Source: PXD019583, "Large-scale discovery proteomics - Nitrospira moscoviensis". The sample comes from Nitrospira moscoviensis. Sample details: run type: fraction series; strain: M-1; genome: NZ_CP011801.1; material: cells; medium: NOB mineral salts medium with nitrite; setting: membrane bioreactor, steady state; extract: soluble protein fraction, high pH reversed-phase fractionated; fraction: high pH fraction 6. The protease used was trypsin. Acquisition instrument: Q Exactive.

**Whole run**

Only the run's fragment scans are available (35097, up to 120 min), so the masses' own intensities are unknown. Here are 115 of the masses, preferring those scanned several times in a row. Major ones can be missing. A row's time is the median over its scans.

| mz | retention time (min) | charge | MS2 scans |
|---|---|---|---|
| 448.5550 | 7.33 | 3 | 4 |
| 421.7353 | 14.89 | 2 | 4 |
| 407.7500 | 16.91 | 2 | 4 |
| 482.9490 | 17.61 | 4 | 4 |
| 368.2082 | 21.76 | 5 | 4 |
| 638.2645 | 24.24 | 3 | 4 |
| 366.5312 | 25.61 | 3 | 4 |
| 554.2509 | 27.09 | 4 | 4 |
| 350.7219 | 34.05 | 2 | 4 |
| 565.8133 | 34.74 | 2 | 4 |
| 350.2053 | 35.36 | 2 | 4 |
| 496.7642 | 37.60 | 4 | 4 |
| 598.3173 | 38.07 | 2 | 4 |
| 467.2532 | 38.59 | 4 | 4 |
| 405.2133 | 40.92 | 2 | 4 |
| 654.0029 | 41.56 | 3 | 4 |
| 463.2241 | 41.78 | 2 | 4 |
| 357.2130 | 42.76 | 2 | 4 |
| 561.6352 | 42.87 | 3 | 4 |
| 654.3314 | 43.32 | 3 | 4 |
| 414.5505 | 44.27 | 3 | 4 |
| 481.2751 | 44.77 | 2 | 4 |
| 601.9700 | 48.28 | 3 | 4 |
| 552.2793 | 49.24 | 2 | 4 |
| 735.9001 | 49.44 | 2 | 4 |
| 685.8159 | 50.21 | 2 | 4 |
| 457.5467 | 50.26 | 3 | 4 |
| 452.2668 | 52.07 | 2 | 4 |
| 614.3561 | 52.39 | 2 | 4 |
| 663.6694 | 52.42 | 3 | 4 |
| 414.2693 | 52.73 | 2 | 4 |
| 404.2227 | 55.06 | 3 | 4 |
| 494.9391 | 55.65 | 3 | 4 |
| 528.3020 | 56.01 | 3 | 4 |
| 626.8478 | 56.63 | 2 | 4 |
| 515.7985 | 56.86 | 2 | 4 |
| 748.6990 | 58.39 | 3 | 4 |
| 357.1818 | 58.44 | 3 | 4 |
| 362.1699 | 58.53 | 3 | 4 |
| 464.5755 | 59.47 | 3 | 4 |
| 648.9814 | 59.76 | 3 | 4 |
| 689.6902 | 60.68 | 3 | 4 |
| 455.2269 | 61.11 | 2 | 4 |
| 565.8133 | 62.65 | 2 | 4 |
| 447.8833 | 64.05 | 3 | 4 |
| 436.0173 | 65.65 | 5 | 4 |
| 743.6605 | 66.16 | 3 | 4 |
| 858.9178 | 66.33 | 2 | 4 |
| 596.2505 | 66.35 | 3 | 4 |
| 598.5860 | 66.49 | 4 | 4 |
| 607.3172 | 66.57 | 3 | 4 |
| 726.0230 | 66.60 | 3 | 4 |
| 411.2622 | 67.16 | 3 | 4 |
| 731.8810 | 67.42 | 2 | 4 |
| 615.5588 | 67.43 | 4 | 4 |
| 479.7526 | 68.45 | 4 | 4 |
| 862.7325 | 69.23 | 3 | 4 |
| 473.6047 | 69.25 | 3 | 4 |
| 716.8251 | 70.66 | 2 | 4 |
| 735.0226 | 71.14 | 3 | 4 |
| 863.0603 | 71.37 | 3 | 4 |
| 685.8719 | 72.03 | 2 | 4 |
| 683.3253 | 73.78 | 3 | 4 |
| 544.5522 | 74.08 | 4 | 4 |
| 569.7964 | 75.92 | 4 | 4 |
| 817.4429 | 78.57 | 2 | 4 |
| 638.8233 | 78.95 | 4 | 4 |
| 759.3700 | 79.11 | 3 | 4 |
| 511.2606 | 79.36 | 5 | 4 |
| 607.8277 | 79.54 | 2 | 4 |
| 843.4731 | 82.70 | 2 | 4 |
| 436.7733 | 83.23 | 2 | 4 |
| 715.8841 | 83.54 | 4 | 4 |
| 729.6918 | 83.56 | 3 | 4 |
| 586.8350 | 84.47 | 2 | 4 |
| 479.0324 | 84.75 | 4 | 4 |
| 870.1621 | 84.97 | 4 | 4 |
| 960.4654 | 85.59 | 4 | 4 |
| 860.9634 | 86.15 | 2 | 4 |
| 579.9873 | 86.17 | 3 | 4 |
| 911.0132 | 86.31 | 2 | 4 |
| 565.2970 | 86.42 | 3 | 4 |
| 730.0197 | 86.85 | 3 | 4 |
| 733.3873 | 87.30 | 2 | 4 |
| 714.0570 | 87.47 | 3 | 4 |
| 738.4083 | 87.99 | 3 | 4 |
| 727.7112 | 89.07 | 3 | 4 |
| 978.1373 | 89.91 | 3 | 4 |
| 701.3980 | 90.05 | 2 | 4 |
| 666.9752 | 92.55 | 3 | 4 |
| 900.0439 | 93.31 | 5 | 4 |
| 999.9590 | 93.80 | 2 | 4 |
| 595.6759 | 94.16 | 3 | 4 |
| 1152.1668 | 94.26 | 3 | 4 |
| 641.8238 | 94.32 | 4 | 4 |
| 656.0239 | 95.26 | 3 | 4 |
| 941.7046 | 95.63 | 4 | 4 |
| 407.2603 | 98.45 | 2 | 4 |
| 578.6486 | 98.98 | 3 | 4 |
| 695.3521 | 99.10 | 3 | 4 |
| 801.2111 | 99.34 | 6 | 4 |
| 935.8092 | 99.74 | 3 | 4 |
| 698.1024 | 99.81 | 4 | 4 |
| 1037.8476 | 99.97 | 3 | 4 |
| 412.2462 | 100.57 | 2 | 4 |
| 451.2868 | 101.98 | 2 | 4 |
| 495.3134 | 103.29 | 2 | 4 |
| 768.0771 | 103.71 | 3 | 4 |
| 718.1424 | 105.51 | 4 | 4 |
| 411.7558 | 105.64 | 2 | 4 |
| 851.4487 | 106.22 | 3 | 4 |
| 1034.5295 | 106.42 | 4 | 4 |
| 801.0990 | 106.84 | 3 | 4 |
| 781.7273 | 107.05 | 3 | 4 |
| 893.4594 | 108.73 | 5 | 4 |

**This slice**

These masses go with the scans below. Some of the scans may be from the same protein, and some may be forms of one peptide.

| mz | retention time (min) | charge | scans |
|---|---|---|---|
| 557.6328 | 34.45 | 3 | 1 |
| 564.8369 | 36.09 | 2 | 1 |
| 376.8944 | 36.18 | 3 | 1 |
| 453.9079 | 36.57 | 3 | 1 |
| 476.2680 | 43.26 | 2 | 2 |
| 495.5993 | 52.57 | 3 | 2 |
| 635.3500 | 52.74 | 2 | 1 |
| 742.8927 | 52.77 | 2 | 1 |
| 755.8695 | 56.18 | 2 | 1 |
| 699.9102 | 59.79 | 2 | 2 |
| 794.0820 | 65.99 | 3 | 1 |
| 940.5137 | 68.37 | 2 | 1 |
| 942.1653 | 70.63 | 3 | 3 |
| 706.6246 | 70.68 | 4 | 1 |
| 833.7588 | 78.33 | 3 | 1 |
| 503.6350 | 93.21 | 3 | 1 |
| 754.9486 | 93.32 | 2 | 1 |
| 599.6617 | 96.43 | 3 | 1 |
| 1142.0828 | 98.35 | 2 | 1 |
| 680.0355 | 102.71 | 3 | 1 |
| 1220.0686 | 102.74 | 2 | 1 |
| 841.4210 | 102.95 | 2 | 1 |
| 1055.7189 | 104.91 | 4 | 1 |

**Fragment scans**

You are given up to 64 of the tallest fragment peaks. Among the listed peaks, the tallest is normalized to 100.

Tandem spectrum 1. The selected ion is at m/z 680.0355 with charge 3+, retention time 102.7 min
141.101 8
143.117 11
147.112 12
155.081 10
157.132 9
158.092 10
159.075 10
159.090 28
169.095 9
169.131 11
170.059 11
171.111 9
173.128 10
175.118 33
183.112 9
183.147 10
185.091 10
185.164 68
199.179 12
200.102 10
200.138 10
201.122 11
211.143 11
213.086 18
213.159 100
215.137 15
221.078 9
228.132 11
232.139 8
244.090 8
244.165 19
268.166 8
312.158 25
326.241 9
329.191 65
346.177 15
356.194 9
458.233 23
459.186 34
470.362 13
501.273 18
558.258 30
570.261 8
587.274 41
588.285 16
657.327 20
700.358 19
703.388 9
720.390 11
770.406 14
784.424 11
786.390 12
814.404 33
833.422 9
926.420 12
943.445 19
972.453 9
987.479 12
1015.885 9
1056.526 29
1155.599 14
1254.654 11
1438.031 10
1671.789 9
Suggested sequence: VLIPDVM(+15.99)VVIENLEEPGR
Estimated confidence: 0.90
Lower-ranked matches: none found
Fragment ions:
155.081: int. PG
158.092: y1-17
175.118: y1
183.147: int. IP-28
185.091: int. PD-28
185.164: a2
200.138: int. NL-28
211.143: int. IP
213.086: int. PD
213.159: b2
228.132: int. NL
232.139: y2
244.090: int. EN
326.241: b3
329.191: y3
346.177: int. VM(+15.99)V
458.233: y4
459.186: int. PDVM(+15.99)
558.258: int. PDVM(+15.99)V
587.274: y5
657.327: int. PDVM(+15.99)VV
700.358: y6
784.424: b7
814.404: y7
926.420: y8-17
943.445: y8
1056.526: y9
1155.599: y10
1254.654: y11

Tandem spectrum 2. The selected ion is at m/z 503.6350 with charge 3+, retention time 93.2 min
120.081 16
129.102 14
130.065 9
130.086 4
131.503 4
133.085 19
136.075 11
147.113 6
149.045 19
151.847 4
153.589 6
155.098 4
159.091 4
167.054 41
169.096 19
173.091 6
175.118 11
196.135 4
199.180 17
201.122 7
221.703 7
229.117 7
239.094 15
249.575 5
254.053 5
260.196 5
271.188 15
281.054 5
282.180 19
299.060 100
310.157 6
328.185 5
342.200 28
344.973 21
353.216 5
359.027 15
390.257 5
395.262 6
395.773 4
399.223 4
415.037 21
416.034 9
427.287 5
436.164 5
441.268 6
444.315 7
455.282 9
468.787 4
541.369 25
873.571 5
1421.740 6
Suggested sequence: IIDLVAEDVPALLK
Estimated confidence: 0.90
Lower-ranked matches: none found
Fragment ions:
129.102: y1-18
130.086: y1-17
147.113: y1
199.180: a2
260.196: y2
271.188: y5^2
342.200: b3
427.287: y4-17
444.315: y4
455.282: b4
541.369: y5

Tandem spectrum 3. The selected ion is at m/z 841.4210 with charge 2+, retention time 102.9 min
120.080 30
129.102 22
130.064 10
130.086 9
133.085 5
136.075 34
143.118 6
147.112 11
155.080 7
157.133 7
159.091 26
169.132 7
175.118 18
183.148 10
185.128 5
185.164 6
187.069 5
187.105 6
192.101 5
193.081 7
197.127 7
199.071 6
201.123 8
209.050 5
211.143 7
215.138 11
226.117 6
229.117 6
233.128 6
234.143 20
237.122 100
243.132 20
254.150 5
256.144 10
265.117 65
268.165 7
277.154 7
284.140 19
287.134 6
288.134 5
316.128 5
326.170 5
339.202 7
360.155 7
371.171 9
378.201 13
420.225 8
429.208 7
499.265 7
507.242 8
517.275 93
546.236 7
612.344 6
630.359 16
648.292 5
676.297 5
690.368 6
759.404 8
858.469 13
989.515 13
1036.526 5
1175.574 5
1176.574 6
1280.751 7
Suggested sequence: TYLEWMVELPWSK
Estimated confidence: 0.90
Lower-ranked matches: none found
Fragment ions:
129.102: y1-18
130.086: y1-17
136.075: immonium Y
147.112: y1
159.091: immonium W
183.148: int. LP-28
201.123: int. VE-28
211.143: int. LP
215.138: int. LE-28
229.117: int. VE
234.143: y2
237.122: a2
243.132: int. LE
256.144: int. PW-28
265.117: b2
277.154: int. YL
284.140: int. PW
288.134: int. EW-28
316.128: int. EW
360.155: int. MVE
371.171: int. PWS
378.201: b3
420.225: y3
499.265: y4-18
507.242: b4
517.275: y4
546.236: int. EWMV
612.344: y5-18
630.359: y5
759.404: y6
858.469: y7
989.515: y8
1175.574: y9
1176.574: y9 M+1

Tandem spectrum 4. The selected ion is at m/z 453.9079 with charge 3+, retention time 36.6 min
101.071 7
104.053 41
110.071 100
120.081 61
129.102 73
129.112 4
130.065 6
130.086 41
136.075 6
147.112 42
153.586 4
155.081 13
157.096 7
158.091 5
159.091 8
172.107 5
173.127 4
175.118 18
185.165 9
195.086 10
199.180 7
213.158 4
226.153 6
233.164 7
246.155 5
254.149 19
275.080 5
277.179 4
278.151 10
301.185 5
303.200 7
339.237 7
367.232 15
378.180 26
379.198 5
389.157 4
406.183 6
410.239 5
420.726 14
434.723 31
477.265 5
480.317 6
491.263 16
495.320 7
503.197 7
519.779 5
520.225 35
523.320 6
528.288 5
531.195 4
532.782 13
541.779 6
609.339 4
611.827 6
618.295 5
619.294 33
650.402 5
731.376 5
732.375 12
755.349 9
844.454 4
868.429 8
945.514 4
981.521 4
Suggested sequence: HGAGRFEIITMK
Estimated confidence: 0.99
Lower-ranked matches: none found
Fragment ions:
104.053: immonium M
110.071: immonium H
120.081: immonium F
129.102: y1-18
129.112: immonium R
130.086: y1-17
147.112: y1
195.086: b2
278.151: y2
378.180: b7^2
379.198: y3
434.723: b8^2
491.263: b9^2
532.782: b10-18^2
611.827: y11^2
755.349: b7
868.429: b8
981.521: b9
Probable co-eluting peptide: MKPGVLIVNC(+57.02)AR, 3+, precursor 453.25. Ions: y1 175.118, y2 246.155, y3 406.183, y4 520.225, y5 619.294, y6 732.375

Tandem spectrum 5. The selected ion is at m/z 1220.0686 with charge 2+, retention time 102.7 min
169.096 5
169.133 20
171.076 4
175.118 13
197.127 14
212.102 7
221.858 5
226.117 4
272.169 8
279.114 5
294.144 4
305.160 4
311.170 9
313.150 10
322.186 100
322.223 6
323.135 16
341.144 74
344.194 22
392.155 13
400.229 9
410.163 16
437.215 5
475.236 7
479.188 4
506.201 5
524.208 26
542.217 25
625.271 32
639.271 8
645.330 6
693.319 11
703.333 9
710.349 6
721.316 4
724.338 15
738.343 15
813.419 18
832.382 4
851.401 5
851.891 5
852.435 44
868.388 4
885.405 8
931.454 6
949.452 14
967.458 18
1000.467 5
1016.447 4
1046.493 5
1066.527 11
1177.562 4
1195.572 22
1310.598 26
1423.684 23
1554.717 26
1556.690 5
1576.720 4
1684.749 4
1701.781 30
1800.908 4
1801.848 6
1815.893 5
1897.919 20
Suggested sequence: (-17.03)-QAGTSNPVFMLDEVDKVGMDFR
Estimated confidence: 0.99
Lower-ranked matches: none found
Fragment ions:
169.133: int. PV-28
175.118: y1
197.127: int. PV
212.102: a3
279.114: int. FM
305.160: y2-17
311.170: int. NPV
313.150: a4
322.186: y2
323.135: b4-18
341.144: b4
344.194: int. PVF
410.163: b5-18
437.215: y3
475.236: int. PVFM
524.208: b6-18
542.217: b6
625.271: y5
639.271: b7
703.333: y12-18^2
721.316: b8-17
724.338: y6
738.343: b8
851.401: y14^2
852.435: y7
868.388: b9-17
885.405: b9
949.452: y16^2
967.458: y8
1016.447: b10
1066.527: y9
1177.562: y10-18
1195.572: y10
1310.598: y11
1423.684: y12
1554.717: y13
1684.749: y14-17
1701.781: y14
1897.919: y16

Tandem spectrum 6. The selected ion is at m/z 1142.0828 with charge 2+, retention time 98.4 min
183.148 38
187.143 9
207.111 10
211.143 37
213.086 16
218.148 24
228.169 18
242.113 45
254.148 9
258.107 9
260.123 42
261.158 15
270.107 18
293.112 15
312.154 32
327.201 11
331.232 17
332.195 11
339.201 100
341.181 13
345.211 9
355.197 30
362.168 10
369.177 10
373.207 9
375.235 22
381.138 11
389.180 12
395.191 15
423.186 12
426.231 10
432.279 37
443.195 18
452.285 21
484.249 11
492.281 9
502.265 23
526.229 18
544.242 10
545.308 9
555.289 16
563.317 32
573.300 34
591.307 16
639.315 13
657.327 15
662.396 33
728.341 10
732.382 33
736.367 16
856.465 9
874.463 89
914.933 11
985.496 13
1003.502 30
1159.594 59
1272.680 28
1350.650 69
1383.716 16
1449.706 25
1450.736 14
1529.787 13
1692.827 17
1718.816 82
Suggested sequence: TGTLFAYEQLGVEPDVMTLAK
Estimated confidence: 0.99
Lower-ranked matches: none found
Fragment ions:
213.086: int. PD
218.148: y2
242.113: b3-18
258.107: int. EQ
260.123: b3
261.158: int. LF
293.112: int. YE
312.154: int. PDV
331.232: y3
332.195: int. LFA
345.211: a4
355.197: b4-18
373.207: b4
432.279: y4
443.195: int. PDVM
502.265: b5-18
544.242: int. PDVMT
545.308: y5-18
563.317: y5
573.300: b6-18
591.307: b6
657.327: int. PDVMTL
662.396: y6
736.367: b7-18
856.465: y8-18
874.463: y8
985.496: y9-18
1003.502: y9
1159.594: y11
1272.680: y12
1383.716: y13-17
1529.787: y14
1692.827: y15

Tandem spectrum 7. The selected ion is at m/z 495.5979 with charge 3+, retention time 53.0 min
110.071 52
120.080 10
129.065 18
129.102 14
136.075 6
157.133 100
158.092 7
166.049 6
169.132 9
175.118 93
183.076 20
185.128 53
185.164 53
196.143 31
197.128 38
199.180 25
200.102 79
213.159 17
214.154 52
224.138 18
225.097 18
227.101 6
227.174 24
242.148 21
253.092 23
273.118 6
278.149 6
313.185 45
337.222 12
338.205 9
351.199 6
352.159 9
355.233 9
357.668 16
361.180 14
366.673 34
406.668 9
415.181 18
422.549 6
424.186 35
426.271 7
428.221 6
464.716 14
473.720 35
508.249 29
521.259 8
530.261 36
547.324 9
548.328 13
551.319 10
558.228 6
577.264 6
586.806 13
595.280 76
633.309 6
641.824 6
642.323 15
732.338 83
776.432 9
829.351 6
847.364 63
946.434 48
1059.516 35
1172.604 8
Suggested sequence: LAQILVDHSFADR
Estimated confidence: 0.99
Lower-ranked matches: none found
Fragment ions:
110.071: immonium H
120.080: immonium F
157.133: a2
158.092: y1-17
175.118: y1
185.128: b2
185.164: int. LV-28
199.180: int. IL-28
200.102: int. AQ
213.159: int. LV
214.154: int. QI-28
225.097: int. HS
227.174: int. IL
242.148: int. QI
253.092: int. DH
273.118: y2-17
313.185: b3
352.159: int. VDH
355.233: int. QIL
357.668: y6-18^2
361.180: y3
366.673: y6^2
415.181: y7-18^2
424.186: y7^2
426.271: b4
464.716: y8-18^2
473.720: y8^2
508.249: y4
521.259: y9-18^2
530.261: y9^2
577.264: y5-18
586.806: y10^2
595.280: y5
641.824: y11-18^2
642.323: y11-17^2
732.338: y6
829.351: y7-18
847.364: y7
946.434: y8
1059.516: y9
1172.604: y10

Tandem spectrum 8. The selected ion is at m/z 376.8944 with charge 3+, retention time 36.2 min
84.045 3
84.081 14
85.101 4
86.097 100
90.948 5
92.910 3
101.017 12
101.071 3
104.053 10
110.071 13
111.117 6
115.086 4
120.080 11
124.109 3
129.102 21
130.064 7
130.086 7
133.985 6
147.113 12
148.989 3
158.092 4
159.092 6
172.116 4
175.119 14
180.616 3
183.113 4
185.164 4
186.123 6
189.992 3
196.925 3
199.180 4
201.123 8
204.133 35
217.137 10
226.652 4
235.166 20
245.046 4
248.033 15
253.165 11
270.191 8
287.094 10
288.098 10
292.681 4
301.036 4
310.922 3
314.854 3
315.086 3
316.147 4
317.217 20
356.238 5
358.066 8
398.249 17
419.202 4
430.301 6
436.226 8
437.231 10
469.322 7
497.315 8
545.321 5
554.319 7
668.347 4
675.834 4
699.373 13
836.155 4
Suggested sequence: LRQVSDILGK
Estimated confidence: 0.99
Lower-ranked matches: none found
Fragment ions:
84.045: immonium Q-17
84.081: immonium K-17
86.097: immonium L/I
101.071: immonium Q
129.102: y1-18
130.086: y1-17
147.113: y1
186.123: y2-18
204.133: y2
253.165: b2-17
270.191: b2
292.681: b5^2
316.147: int. SDI
317.217: y3
398.249: b3
430.301: y4
469.322: a4
497.315: b4
545.321: y5
699.373: b6

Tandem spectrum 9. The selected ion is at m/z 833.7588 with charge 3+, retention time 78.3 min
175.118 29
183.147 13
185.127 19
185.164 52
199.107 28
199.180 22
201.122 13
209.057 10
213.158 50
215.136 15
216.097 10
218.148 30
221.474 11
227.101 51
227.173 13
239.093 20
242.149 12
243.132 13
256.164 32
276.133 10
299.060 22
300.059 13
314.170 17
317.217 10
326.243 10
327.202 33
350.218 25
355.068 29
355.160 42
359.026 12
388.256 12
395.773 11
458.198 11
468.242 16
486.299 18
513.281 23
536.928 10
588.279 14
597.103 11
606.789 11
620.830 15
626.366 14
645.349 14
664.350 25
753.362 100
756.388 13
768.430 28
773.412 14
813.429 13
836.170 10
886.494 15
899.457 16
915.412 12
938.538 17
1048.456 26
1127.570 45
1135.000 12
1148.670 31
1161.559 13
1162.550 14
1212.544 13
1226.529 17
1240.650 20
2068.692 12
Suggested sequence: VLHYIADSLDMPEQLQEQAVAK isolated at M+1
Estimated confidence: 0.99
Lower-ranked matches: none found
Fragment ions:
185.164: a2
201.122: y2-17
213.158: b2
218.148: y2
242.149: int. AVA
317.217: y3
350.218: b3
355.160: int. PEQ
388.256: y4
468.242: int. PEQL
513.281: b4
620.830: y11^2
626.366: b5
645.349: y6
756.388: y7-17
773.412: y7
886.494: y8
899.457: b8
1127.570: b10
1240.650: y11

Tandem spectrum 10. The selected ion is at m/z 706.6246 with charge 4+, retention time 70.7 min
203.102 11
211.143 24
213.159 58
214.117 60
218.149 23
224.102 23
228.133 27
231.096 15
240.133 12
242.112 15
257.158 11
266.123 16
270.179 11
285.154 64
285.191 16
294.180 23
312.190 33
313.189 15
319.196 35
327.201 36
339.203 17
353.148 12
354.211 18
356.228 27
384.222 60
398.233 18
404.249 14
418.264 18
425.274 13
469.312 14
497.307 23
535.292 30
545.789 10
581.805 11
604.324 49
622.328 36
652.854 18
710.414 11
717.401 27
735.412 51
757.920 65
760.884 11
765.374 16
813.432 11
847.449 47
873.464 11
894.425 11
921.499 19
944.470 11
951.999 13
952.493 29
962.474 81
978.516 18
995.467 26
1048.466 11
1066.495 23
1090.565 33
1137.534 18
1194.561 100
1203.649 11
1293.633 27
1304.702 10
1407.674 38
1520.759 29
Suggested sequence: LGVHQSLWGTTEPLTLKN(+0.98)GSVGEVTAK
Estimated confidence: 0.99
Lower-ranked matches: none found
Fragment ions:
218.149: y2
270.179: b3
294.180: int. PLT-18
312.190: int. PLT
319.196: y3
418.264: y4
425.274: int. PLTL
535.292: b5
545.789: y11^2
581.805: b11-18^2
604.324: y6
622.328: b6
652.854: y13^2
717.401: b7-18
735.412: b7
757.920: y15^2
813.432: y16-18^2
847.449: y9
921.499: b8
944.470: y10-18
951.999: y19^2
952.493: y19^2 M+1
962.474: y10
978.516: b9
1090.565: y11
1203.649: y12
1304.702: y13

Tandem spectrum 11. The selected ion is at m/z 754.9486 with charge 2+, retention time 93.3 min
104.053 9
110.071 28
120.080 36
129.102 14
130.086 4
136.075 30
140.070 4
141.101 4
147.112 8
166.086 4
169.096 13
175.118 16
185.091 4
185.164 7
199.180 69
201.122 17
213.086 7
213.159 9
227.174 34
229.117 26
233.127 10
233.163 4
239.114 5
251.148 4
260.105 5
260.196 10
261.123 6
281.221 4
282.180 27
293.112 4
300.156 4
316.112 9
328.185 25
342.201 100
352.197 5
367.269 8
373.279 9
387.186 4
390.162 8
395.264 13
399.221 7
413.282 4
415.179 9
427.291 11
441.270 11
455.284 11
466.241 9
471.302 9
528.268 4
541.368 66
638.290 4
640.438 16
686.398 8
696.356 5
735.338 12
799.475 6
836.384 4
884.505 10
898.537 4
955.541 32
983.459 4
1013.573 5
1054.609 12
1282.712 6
Same neutral mass as scan 2, at another charge and at about the same time. Shared peaks include that scan's b3, b4, y1, y2 and y5.
Suggested sequence: IIDLVAEDVPALLK
Estimated confidence: 0.99
Lower-ranked matches: none found
Fragment ions:
129.102: y1-18
130.086: y1-17
141.101: int. PA-28
147.112: y1
169.096: int. PA
185.164: int. LV-28
199.180: a2
201.122: int. ID-28
213.159: int. LV
227.174: b2
229.117: int. ID
260.196: y2
282.180: int. PAL
300.156: int. VAE
316.112: int. AED
328.185: int. DLV
342.201: b3
373.279: y3
395.264: int. PALL
399.221: int. DLVA
415.179: int. VAED
427.291: y4-17
441.270: int. IDLV
455.284: b4
541.368: y5
640.438: y6
884.505: y8
955.541: y9
1054.609: y10
1282.712: y12
Probable co-eluting peptide: ETMQFFDKYGYPYEVVDVLSQPAKR, 4+, precursor 753.37. Ions: y1 175.118, y4 471.302, y7 799.475, y8 898.537, y9 1013.573

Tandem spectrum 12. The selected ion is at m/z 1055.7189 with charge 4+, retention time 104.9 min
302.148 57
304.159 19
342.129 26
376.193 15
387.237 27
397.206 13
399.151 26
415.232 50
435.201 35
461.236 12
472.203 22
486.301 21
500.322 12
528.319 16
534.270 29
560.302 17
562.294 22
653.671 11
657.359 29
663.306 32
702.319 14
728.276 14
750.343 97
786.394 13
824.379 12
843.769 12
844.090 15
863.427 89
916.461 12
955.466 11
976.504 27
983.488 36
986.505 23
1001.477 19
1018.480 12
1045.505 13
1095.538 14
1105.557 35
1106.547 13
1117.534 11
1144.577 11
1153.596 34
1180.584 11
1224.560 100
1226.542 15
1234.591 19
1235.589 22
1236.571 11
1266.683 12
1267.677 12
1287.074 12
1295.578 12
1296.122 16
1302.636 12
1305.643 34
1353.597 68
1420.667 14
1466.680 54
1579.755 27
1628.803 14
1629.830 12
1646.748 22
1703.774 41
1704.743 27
Suggested sequence: NQSDGSSITNTVGHN(+0.98)GTYSVFWYGPEDAEEILSEVMER
Estimated confidence: 0.55
Lower-ranked matches: NQSDGSSITNTVGHNGTYSVFWYGPEDAEEILSEVMER isolated at M+1 - 0.15; NQSDGSSITN(+0.98)TVGHNGTYSVFWYGPEDAEEILSEVMER - 0.10; N(+0.98)QSDGSSITNTVGHNGTYSVFWYGPEDAEEILSEVMER - 0.05
Fragment ions under the best match:
302.148: a3
304.159: y2
342.129: int. PED
399.151: int. GPED
435.201: y3
534.270: y4
663.306: y5
702.319: y12-17^2
750.343: y6
863.427: y7
976.504: y8
1105.557: y9
1234.591: y10
1235.589: y10 M+1
1305.643: y11
1420.667: y12
1646.748: y14
1703.774: y15

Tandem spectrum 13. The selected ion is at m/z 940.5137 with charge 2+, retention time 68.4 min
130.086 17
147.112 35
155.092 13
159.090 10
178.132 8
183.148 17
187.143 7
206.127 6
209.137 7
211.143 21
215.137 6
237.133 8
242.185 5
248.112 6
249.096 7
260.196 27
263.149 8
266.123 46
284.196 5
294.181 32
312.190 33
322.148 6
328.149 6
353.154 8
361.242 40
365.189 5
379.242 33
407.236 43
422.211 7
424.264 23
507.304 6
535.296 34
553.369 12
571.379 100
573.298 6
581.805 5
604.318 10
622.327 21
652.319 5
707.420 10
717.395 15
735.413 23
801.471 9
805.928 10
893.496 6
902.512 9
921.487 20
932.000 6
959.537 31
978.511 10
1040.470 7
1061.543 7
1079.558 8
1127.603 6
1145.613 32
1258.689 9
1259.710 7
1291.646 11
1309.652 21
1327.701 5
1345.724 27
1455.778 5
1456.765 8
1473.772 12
Compared with scan 10, the neutral mass is about 943.46 Da lighter. Shared peaks include scan 10's b5, b6, b7, b8 and b9. Shifted by that mass: scan 10's y11 to 147.112 (y1 here), y12 to 260.196 (y2 here), y13 to 361.242 (y3 here).
Suggested sequence: LGVHQSLWGTTEPLTLK
Estimated confidence: 0.99
Lower-ranked matches: none found
Fragment ions:
130.086: y1-17
147.112: y1
159.090: immonium W
183.148: int. PL-28
187.143: int. LT-28
209.137: int. VH-28
211.143: int. PL
215.137: int. LT
237.133: int. VH
242.185: a3
260.196: y2
266.123: int. HQ
294.181: int. PLT-18
312.190: int. PLT
328.149: int. TEP
353.154: int. HQS
361.242: y3
365.189: int. VHQ
379.242: a4
407.236: b4
422.211: int. GVHQ
507.304: a5
535.296: b5
553.369: y5-18
571.379: y5
581.805: b11-18^2
604.318: b6-18
622.327: b6
707.420: a7
717.395: b7-18
735.413: b7
801.471: y7
805.928: y14^2
893.496: a8
902.512: y8
921.487: b8
932.000: parent-17^2
959.537: y9
978.511: b9
1061.543: b10-18
1079.558: b10
1127.603: y10-18
1145.613: y10
1258.689: y11
1291.646: b12-18
1309.652: b12
1345.724: y12
1455.778: y13-18
1456.765: y13-17
1473.772: y13

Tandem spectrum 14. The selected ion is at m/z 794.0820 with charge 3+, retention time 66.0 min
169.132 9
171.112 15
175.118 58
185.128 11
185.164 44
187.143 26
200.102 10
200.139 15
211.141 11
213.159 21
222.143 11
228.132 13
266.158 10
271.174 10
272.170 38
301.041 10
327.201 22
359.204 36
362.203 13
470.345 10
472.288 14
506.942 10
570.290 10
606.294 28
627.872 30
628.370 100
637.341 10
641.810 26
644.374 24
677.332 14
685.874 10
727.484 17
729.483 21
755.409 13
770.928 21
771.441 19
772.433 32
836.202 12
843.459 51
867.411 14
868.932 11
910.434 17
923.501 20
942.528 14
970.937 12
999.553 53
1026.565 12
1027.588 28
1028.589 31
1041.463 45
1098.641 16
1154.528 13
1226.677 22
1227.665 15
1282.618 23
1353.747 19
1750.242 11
Suggested sequence: RPPQTGSEGMIGAVGVAQTALSPR
Estimated confidence: 0.99
Lower-ranked matches: none found
Fragment ions:
171.112: int. IG
175.118: y1
185.128: int. AL
200.102: int. AQ
228.132: y4-17^2
272.170: y2
327.201: int. AVGV
359.204: y3
472.288: y4
606.294: b12^2
637.341: b6
641.810: b13^2
644.374: y6
755.409: y7-17
772.433: y7
843.459: y8
868.932: b18^2
910.434: b9
942.528: y9
999.553: y10
1041.463: b10
1098.641: y11
1226.677: y13
1282.618: b13

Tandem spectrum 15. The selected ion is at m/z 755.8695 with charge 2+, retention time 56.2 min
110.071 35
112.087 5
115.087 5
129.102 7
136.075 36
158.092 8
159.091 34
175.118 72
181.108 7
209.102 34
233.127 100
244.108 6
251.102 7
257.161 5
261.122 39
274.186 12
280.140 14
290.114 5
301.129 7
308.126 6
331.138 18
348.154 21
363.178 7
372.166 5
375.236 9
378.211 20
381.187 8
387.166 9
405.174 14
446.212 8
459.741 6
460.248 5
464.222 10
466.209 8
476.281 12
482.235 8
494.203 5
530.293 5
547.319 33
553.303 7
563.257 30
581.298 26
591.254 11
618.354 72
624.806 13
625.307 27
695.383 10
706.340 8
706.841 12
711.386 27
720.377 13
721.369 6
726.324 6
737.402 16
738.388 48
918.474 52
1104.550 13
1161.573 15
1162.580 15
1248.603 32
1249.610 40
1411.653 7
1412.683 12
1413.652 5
Suggested sequence: not identified

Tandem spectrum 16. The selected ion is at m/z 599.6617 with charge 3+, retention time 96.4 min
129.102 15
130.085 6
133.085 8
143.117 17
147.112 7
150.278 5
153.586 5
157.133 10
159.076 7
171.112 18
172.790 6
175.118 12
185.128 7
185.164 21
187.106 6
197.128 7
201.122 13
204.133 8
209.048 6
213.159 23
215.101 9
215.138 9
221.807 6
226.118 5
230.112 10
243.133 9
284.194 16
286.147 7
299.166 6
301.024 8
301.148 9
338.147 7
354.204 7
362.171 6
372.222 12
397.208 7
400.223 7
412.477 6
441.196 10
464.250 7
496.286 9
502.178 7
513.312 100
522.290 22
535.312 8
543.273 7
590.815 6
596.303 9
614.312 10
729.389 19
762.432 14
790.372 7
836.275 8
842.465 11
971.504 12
Suggested sequence: VDVTQAVLEITDPIQR
Estimated confidence: 0.99
Lower-ranked matches: none found
Fragment ions:
175.118: y1
187.106: a2
215.101: b2
284.194: int. AVL
286.147: y2-17
301.148: int. TQA
397.208: b4-18
496.286: y4-17
513.312: y4
543.273: b5
596.303: b6-18
614.312: b6
729.389: y6
842.465: y7
971.504: y8

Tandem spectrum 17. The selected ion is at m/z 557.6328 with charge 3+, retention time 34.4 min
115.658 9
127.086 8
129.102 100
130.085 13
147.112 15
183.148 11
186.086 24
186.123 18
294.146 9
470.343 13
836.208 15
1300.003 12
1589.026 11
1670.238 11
Suggested sequence: GKGQLTLTGHLGDVM(+15.99)K
Estimated confidence: 0.60
Lower-ranked matches: none found
Fragment ions:
129.102: y1-18
130.085: y1-17
147.112: y1
186.123: b2
294.146: y2

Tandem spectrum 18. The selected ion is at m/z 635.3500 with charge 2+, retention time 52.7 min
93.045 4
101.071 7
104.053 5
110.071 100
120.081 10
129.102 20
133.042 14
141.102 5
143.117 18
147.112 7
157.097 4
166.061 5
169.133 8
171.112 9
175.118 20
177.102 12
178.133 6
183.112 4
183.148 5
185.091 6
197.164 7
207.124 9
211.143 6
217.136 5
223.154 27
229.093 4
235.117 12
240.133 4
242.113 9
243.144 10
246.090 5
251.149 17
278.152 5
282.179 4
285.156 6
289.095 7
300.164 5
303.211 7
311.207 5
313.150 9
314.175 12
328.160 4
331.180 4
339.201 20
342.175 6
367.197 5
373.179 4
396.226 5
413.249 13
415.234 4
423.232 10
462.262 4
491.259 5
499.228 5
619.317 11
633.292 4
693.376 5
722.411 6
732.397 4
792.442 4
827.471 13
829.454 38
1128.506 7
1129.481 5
Suggested sequence: GLGGGVPIGAC(+57.02)LAK
Estimated confidence: 0.99
Lower-ranked matches: none found
Fragment ions:
129.102: y1-18
133.042: immonium C(cam)
143.117: a2
147.112: y1
171.112: b2
285.156: b4
342.175: b5
415.234: y8^2
423.232: b6-18
491.259: y4
619.317: y6
732.397: y7
829.454: y8

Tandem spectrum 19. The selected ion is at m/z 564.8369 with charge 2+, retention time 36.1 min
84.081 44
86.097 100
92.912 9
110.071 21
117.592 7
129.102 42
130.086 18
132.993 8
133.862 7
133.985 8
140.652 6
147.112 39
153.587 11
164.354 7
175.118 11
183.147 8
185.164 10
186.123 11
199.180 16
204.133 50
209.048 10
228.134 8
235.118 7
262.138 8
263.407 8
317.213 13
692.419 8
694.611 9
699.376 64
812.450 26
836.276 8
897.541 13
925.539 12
The same neutral mass as scan 8, in a different charge state and at about the same time. Recurring here: that scan's b6, y1, y2 and y3.
Suggested sequence: LRQVSDILGK
Estimated confidence: 0.90
Lower-ranked matches: none found
Fragment ions:
84.081: immonium K-17
86.097: immonium L/I
129.102: y1-18
130.086: y1-17
147.112: y1
186.123: y2-18
204.133: y2
228.134: int. QV
317.213: y3
699.376: b6
812.450: b7
897.541: a8
925.539: b8

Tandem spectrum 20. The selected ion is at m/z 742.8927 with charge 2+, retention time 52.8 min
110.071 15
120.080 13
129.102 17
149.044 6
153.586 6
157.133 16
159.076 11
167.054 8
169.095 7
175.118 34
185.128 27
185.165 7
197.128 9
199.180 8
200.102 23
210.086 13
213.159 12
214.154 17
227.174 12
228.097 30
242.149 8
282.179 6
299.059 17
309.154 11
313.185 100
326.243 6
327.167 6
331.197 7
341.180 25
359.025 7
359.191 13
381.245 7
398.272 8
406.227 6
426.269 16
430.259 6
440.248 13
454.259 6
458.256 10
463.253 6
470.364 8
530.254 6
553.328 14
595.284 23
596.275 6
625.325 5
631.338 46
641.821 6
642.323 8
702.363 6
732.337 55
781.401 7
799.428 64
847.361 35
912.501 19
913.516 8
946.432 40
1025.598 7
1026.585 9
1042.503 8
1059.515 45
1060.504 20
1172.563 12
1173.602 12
The same neutral mass as scan 7, at another charge and at about the same time. The peaks in common include that scan's b3, b4, y1, y5, y6, y7, y8 and y9.
Suggested sequence: LAQILVDHSFADR
Estimated confidence: 0.99
Lower-ranked matches: none found
Fragment ions:
110.071: immonium H
120.080: immonium F
157.133: a2
175.118: y1
185.128: b2
185.165: int. LV-28
199.180: int. IL-28
200.102: int. AQ
213.159: int. LV
214.154: int. QI-28
227.174: int. IL
242.149: int. QI
313.185: b3
326.243: int. ILV
398.272: a4
426.269: b4
595.284: y5
641.821: y11-18^2
642.323: y11-17^2
732.337: y6
847.361: y7
946.432: y8
1059.515: y9
Probable co-eluting peptide: ASSIVILPAPAGTSAK, 2+, precursor 741.93. Ions: b2 159.076, b4 359.191, y4 406.227, b5 458.256, y7 631.338, y9 799.428, y11 1025.598

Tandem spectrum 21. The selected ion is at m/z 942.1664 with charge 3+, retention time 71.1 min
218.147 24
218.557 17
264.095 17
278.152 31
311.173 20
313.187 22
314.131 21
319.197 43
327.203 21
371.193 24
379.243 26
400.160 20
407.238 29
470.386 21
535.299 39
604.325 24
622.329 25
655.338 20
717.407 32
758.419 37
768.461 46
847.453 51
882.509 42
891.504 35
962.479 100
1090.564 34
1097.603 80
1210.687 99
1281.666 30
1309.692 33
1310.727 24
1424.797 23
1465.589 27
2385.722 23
Suggested sequence: LGVHQSLWGTTEPLTLKN(+0.98)GSVGEVTAK isolated at M+1
Estimated confidence: 0.90
Lower-ranked matches: none found
Fragment ions:
218.147: y2
319.197: y3
379.243: a4
407.238: b4
535.299: b5
604.325: y6
622.329: b6
655.338: b12^2
717.407: b7-18
847.453: y9
962.479: y10
1090.564: y11

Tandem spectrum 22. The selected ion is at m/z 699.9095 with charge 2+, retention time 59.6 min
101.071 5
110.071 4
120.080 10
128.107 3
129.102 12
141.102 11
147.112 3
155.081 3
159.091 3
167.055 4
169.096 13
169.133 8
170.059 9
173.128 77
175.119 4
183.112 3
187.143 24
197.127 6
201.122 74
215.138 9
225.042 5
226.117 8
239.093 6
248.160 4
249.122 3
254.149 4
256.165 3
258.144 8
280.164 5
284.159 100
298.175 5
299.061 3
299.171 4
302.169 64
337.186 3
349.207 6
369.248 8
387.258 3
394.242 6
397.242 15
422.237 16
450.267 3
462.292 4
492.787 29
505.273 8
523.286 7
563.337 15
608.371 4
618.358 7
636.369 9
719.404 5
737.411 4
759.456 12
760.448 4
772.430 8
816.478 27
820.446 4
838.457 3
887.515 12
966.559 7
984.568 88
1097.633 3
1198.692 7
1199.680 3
Suggested sequence: TVTLPAGPVTLTTK
Estimated confidence: 0.99
Lower-ranked matches: none found
Fragment ions:
129.102: y1-18
141.102: int. PA-28
147.112: y1
155.081: int. GP
169.096: int. PA
169.133: int. PV-28
173.128: a2
183.112: b2-18
187.143: int. TL-28
197.127: int. PV
201.122: b2
215.138: int. TL
226.117: int. PAG
248.160: y2
254.149: int. GPV
280.164: int. PVT-18
284.159: b3-18
298.175: int. PVT
302.169: b3
349.207: y3
397.242: b4-18
422.237: int. PAGPV
462.292: y4
492.787: y10^2
523.286: int. PAGPVT
563.337: y5
719.404: b8-18
737.411: b8
759.456: y7
816.478: y8
887.515: y9
966.559: y10-18
984.568: y10
1198.692: y12

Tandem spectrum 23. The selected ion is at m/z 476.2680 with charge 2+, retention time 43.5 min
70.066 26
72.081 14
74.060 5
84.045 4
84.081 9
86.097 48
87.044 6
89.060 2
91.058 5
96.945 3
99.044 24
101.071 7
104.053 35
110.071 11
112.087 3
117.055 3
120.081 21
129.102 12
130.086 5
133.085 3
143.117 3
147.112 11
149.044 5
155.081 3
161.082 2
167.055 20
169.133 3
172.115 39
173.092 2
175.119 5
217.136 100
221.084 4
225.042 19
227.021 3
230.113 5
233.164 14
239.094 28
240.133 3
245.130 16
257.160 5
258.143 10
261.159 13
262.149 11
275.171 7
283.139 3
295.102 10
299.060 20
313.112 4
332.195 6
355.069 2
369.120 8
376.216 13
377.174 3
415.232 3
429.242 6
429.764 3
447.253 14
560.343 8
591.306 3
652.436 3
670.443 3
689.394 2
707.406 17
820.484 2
Suggested sequence: MIFLATQK
Estimated confidence: 0.99
Lower-ranked matches: none found
Fragment ions:
74.060: immonium T
84.045: immonium Q-17
84.081: immonium K-17
86.097: immonium L/I
101.071: immonium Q
104.053: immonium M
120.081: immonium F
129.102: y1-18
130.086: y1-17
147.112: y1
155.081: int. AT-18
173.092: int. AT
217.136: a2
230.113: int. TQ
233.164: int. IF-28
245.130: b2
257.160: y2-18
258.143: y2-17
261.159: int. IF
275.171: y2
332.195: int. FLA
376.216: y3
429.242: y4-18
447.253: y4
560.343: y5
689.394: y6-18
707.406: y6
820.484: y7

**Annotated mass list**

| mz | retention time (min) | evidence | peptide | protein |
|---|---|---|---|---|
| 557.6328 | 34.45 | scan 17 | GKGQLTLTGHLGDVM(+15.99)K (uncertain) | lon, if the peptide is right |
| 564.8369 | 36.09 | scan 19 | LRQVSDILGK | lon |
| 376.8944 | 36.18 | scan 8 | LRQVSDILGK | lon |
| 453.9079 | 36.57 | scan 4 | HGAGRFEIITMK | argD |
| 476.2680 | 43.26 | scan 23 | MIFLATQK | lon |
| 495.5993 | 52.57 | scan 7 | LAQILVDHSFADR | argD |
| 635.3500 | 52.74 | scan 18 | GLGGGVPIGAC(+57.02)LAK | argD |
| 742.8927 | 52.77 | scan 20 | LAQILVDHSFADR | argD |
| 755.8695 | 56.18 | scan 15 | no label | - |
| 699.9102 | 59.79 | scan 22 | TVTLPAGPVTLTTK | Membrane-bound serine protease (A0A0K2G882) |
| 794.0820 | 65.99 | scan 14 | RPPQTGSEGMIGAVGVAQTALSPR | Membrane-bound serine protease (A0A0K2G882) |
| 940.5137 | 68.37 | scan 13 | LGVHQSLWGTTEPLTLK | Lipoprotein (A0A0K2GAH5) |
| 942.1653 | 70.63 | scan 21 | LGVHQSLWGTTEPLTLKN(+0.98)GSVGEVTAK isolated at M+1 | Lipoprotein (A0A0K2GAH5) |
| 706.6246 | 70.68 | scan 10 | LGVHQSLWGTTEPLTLKN(+0.98)GSVGEVTAK | Lipoprotein (A0A0K2GAH5) |
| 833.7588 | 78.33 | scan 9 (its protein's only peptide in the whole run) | VLHYIADSLDMPEQLQEQAVAK isolated at M+1 | Nucleotidyltransferase (A0A0K2GFS5) (rests on one peptide) |
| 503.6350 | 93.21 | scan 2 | IIDLVAEDVPALLK | Membrane-bound serine protease (A0A0K2G882) |
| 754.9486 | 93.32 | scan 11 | IIDLVAEDVPALLK | Membrane-bound serine protease (A0A0K2G882) |
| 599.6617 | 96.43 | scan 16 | VDVTQAVLEITDPIQR | lon |
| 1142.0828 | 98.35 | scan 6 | TGTLFAYEQLGVEPDVMTLAK | argD |
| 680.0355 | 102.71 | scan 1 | VLIPDVM(+15.99)VVIENLEEPGR | lon |
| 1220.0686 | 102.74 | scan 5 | (-17.03)-QAGTSNPVFMLDEVDKVGMDFR | lon |
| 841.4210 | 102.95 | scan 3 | TYLEWMVELPWSK | lon |
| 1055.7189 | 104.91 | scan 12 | NQSDGSSITNTVGHN(+0.98)GTYSVFWYGPEDAEEILSEVMER (uncertain) | Lipoprotein (A0A0K2GAH5) |

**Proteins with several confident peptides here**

- Scans 1, 3, 5, 8, 16, 19 and 23: 6 peptides of Lon protease (lon, A0A0K2GGH6). These scans cover residues 59-66, 159-176, 189-214, 305-317 and 424-445 of its 835 residues. Scan 17 may belong here too.
- Scans 2, 11, 14 and 22: 3 peptides of Membrane-bound serine protease (NITMOv2_0376, A0A0K2G882). These scans cover residues 197-210, 216-229 and 378-401 of its 446 residues.
- Scans 4, 6, 7, 18 and 20: 4 peptides of Acetylornithine aminotransferase (argD, A0A0K2G7C3). These scans cover residues 86-98, 124-135 and 232-266 of its 405 residues.
- Scans 10, 12, 13 and 21: 3 peptides of Lipoprotein (NITMOv2_1176, A0A0K2GAH5). These scans cover residues 65-91 and 151-188 of its 207 residues.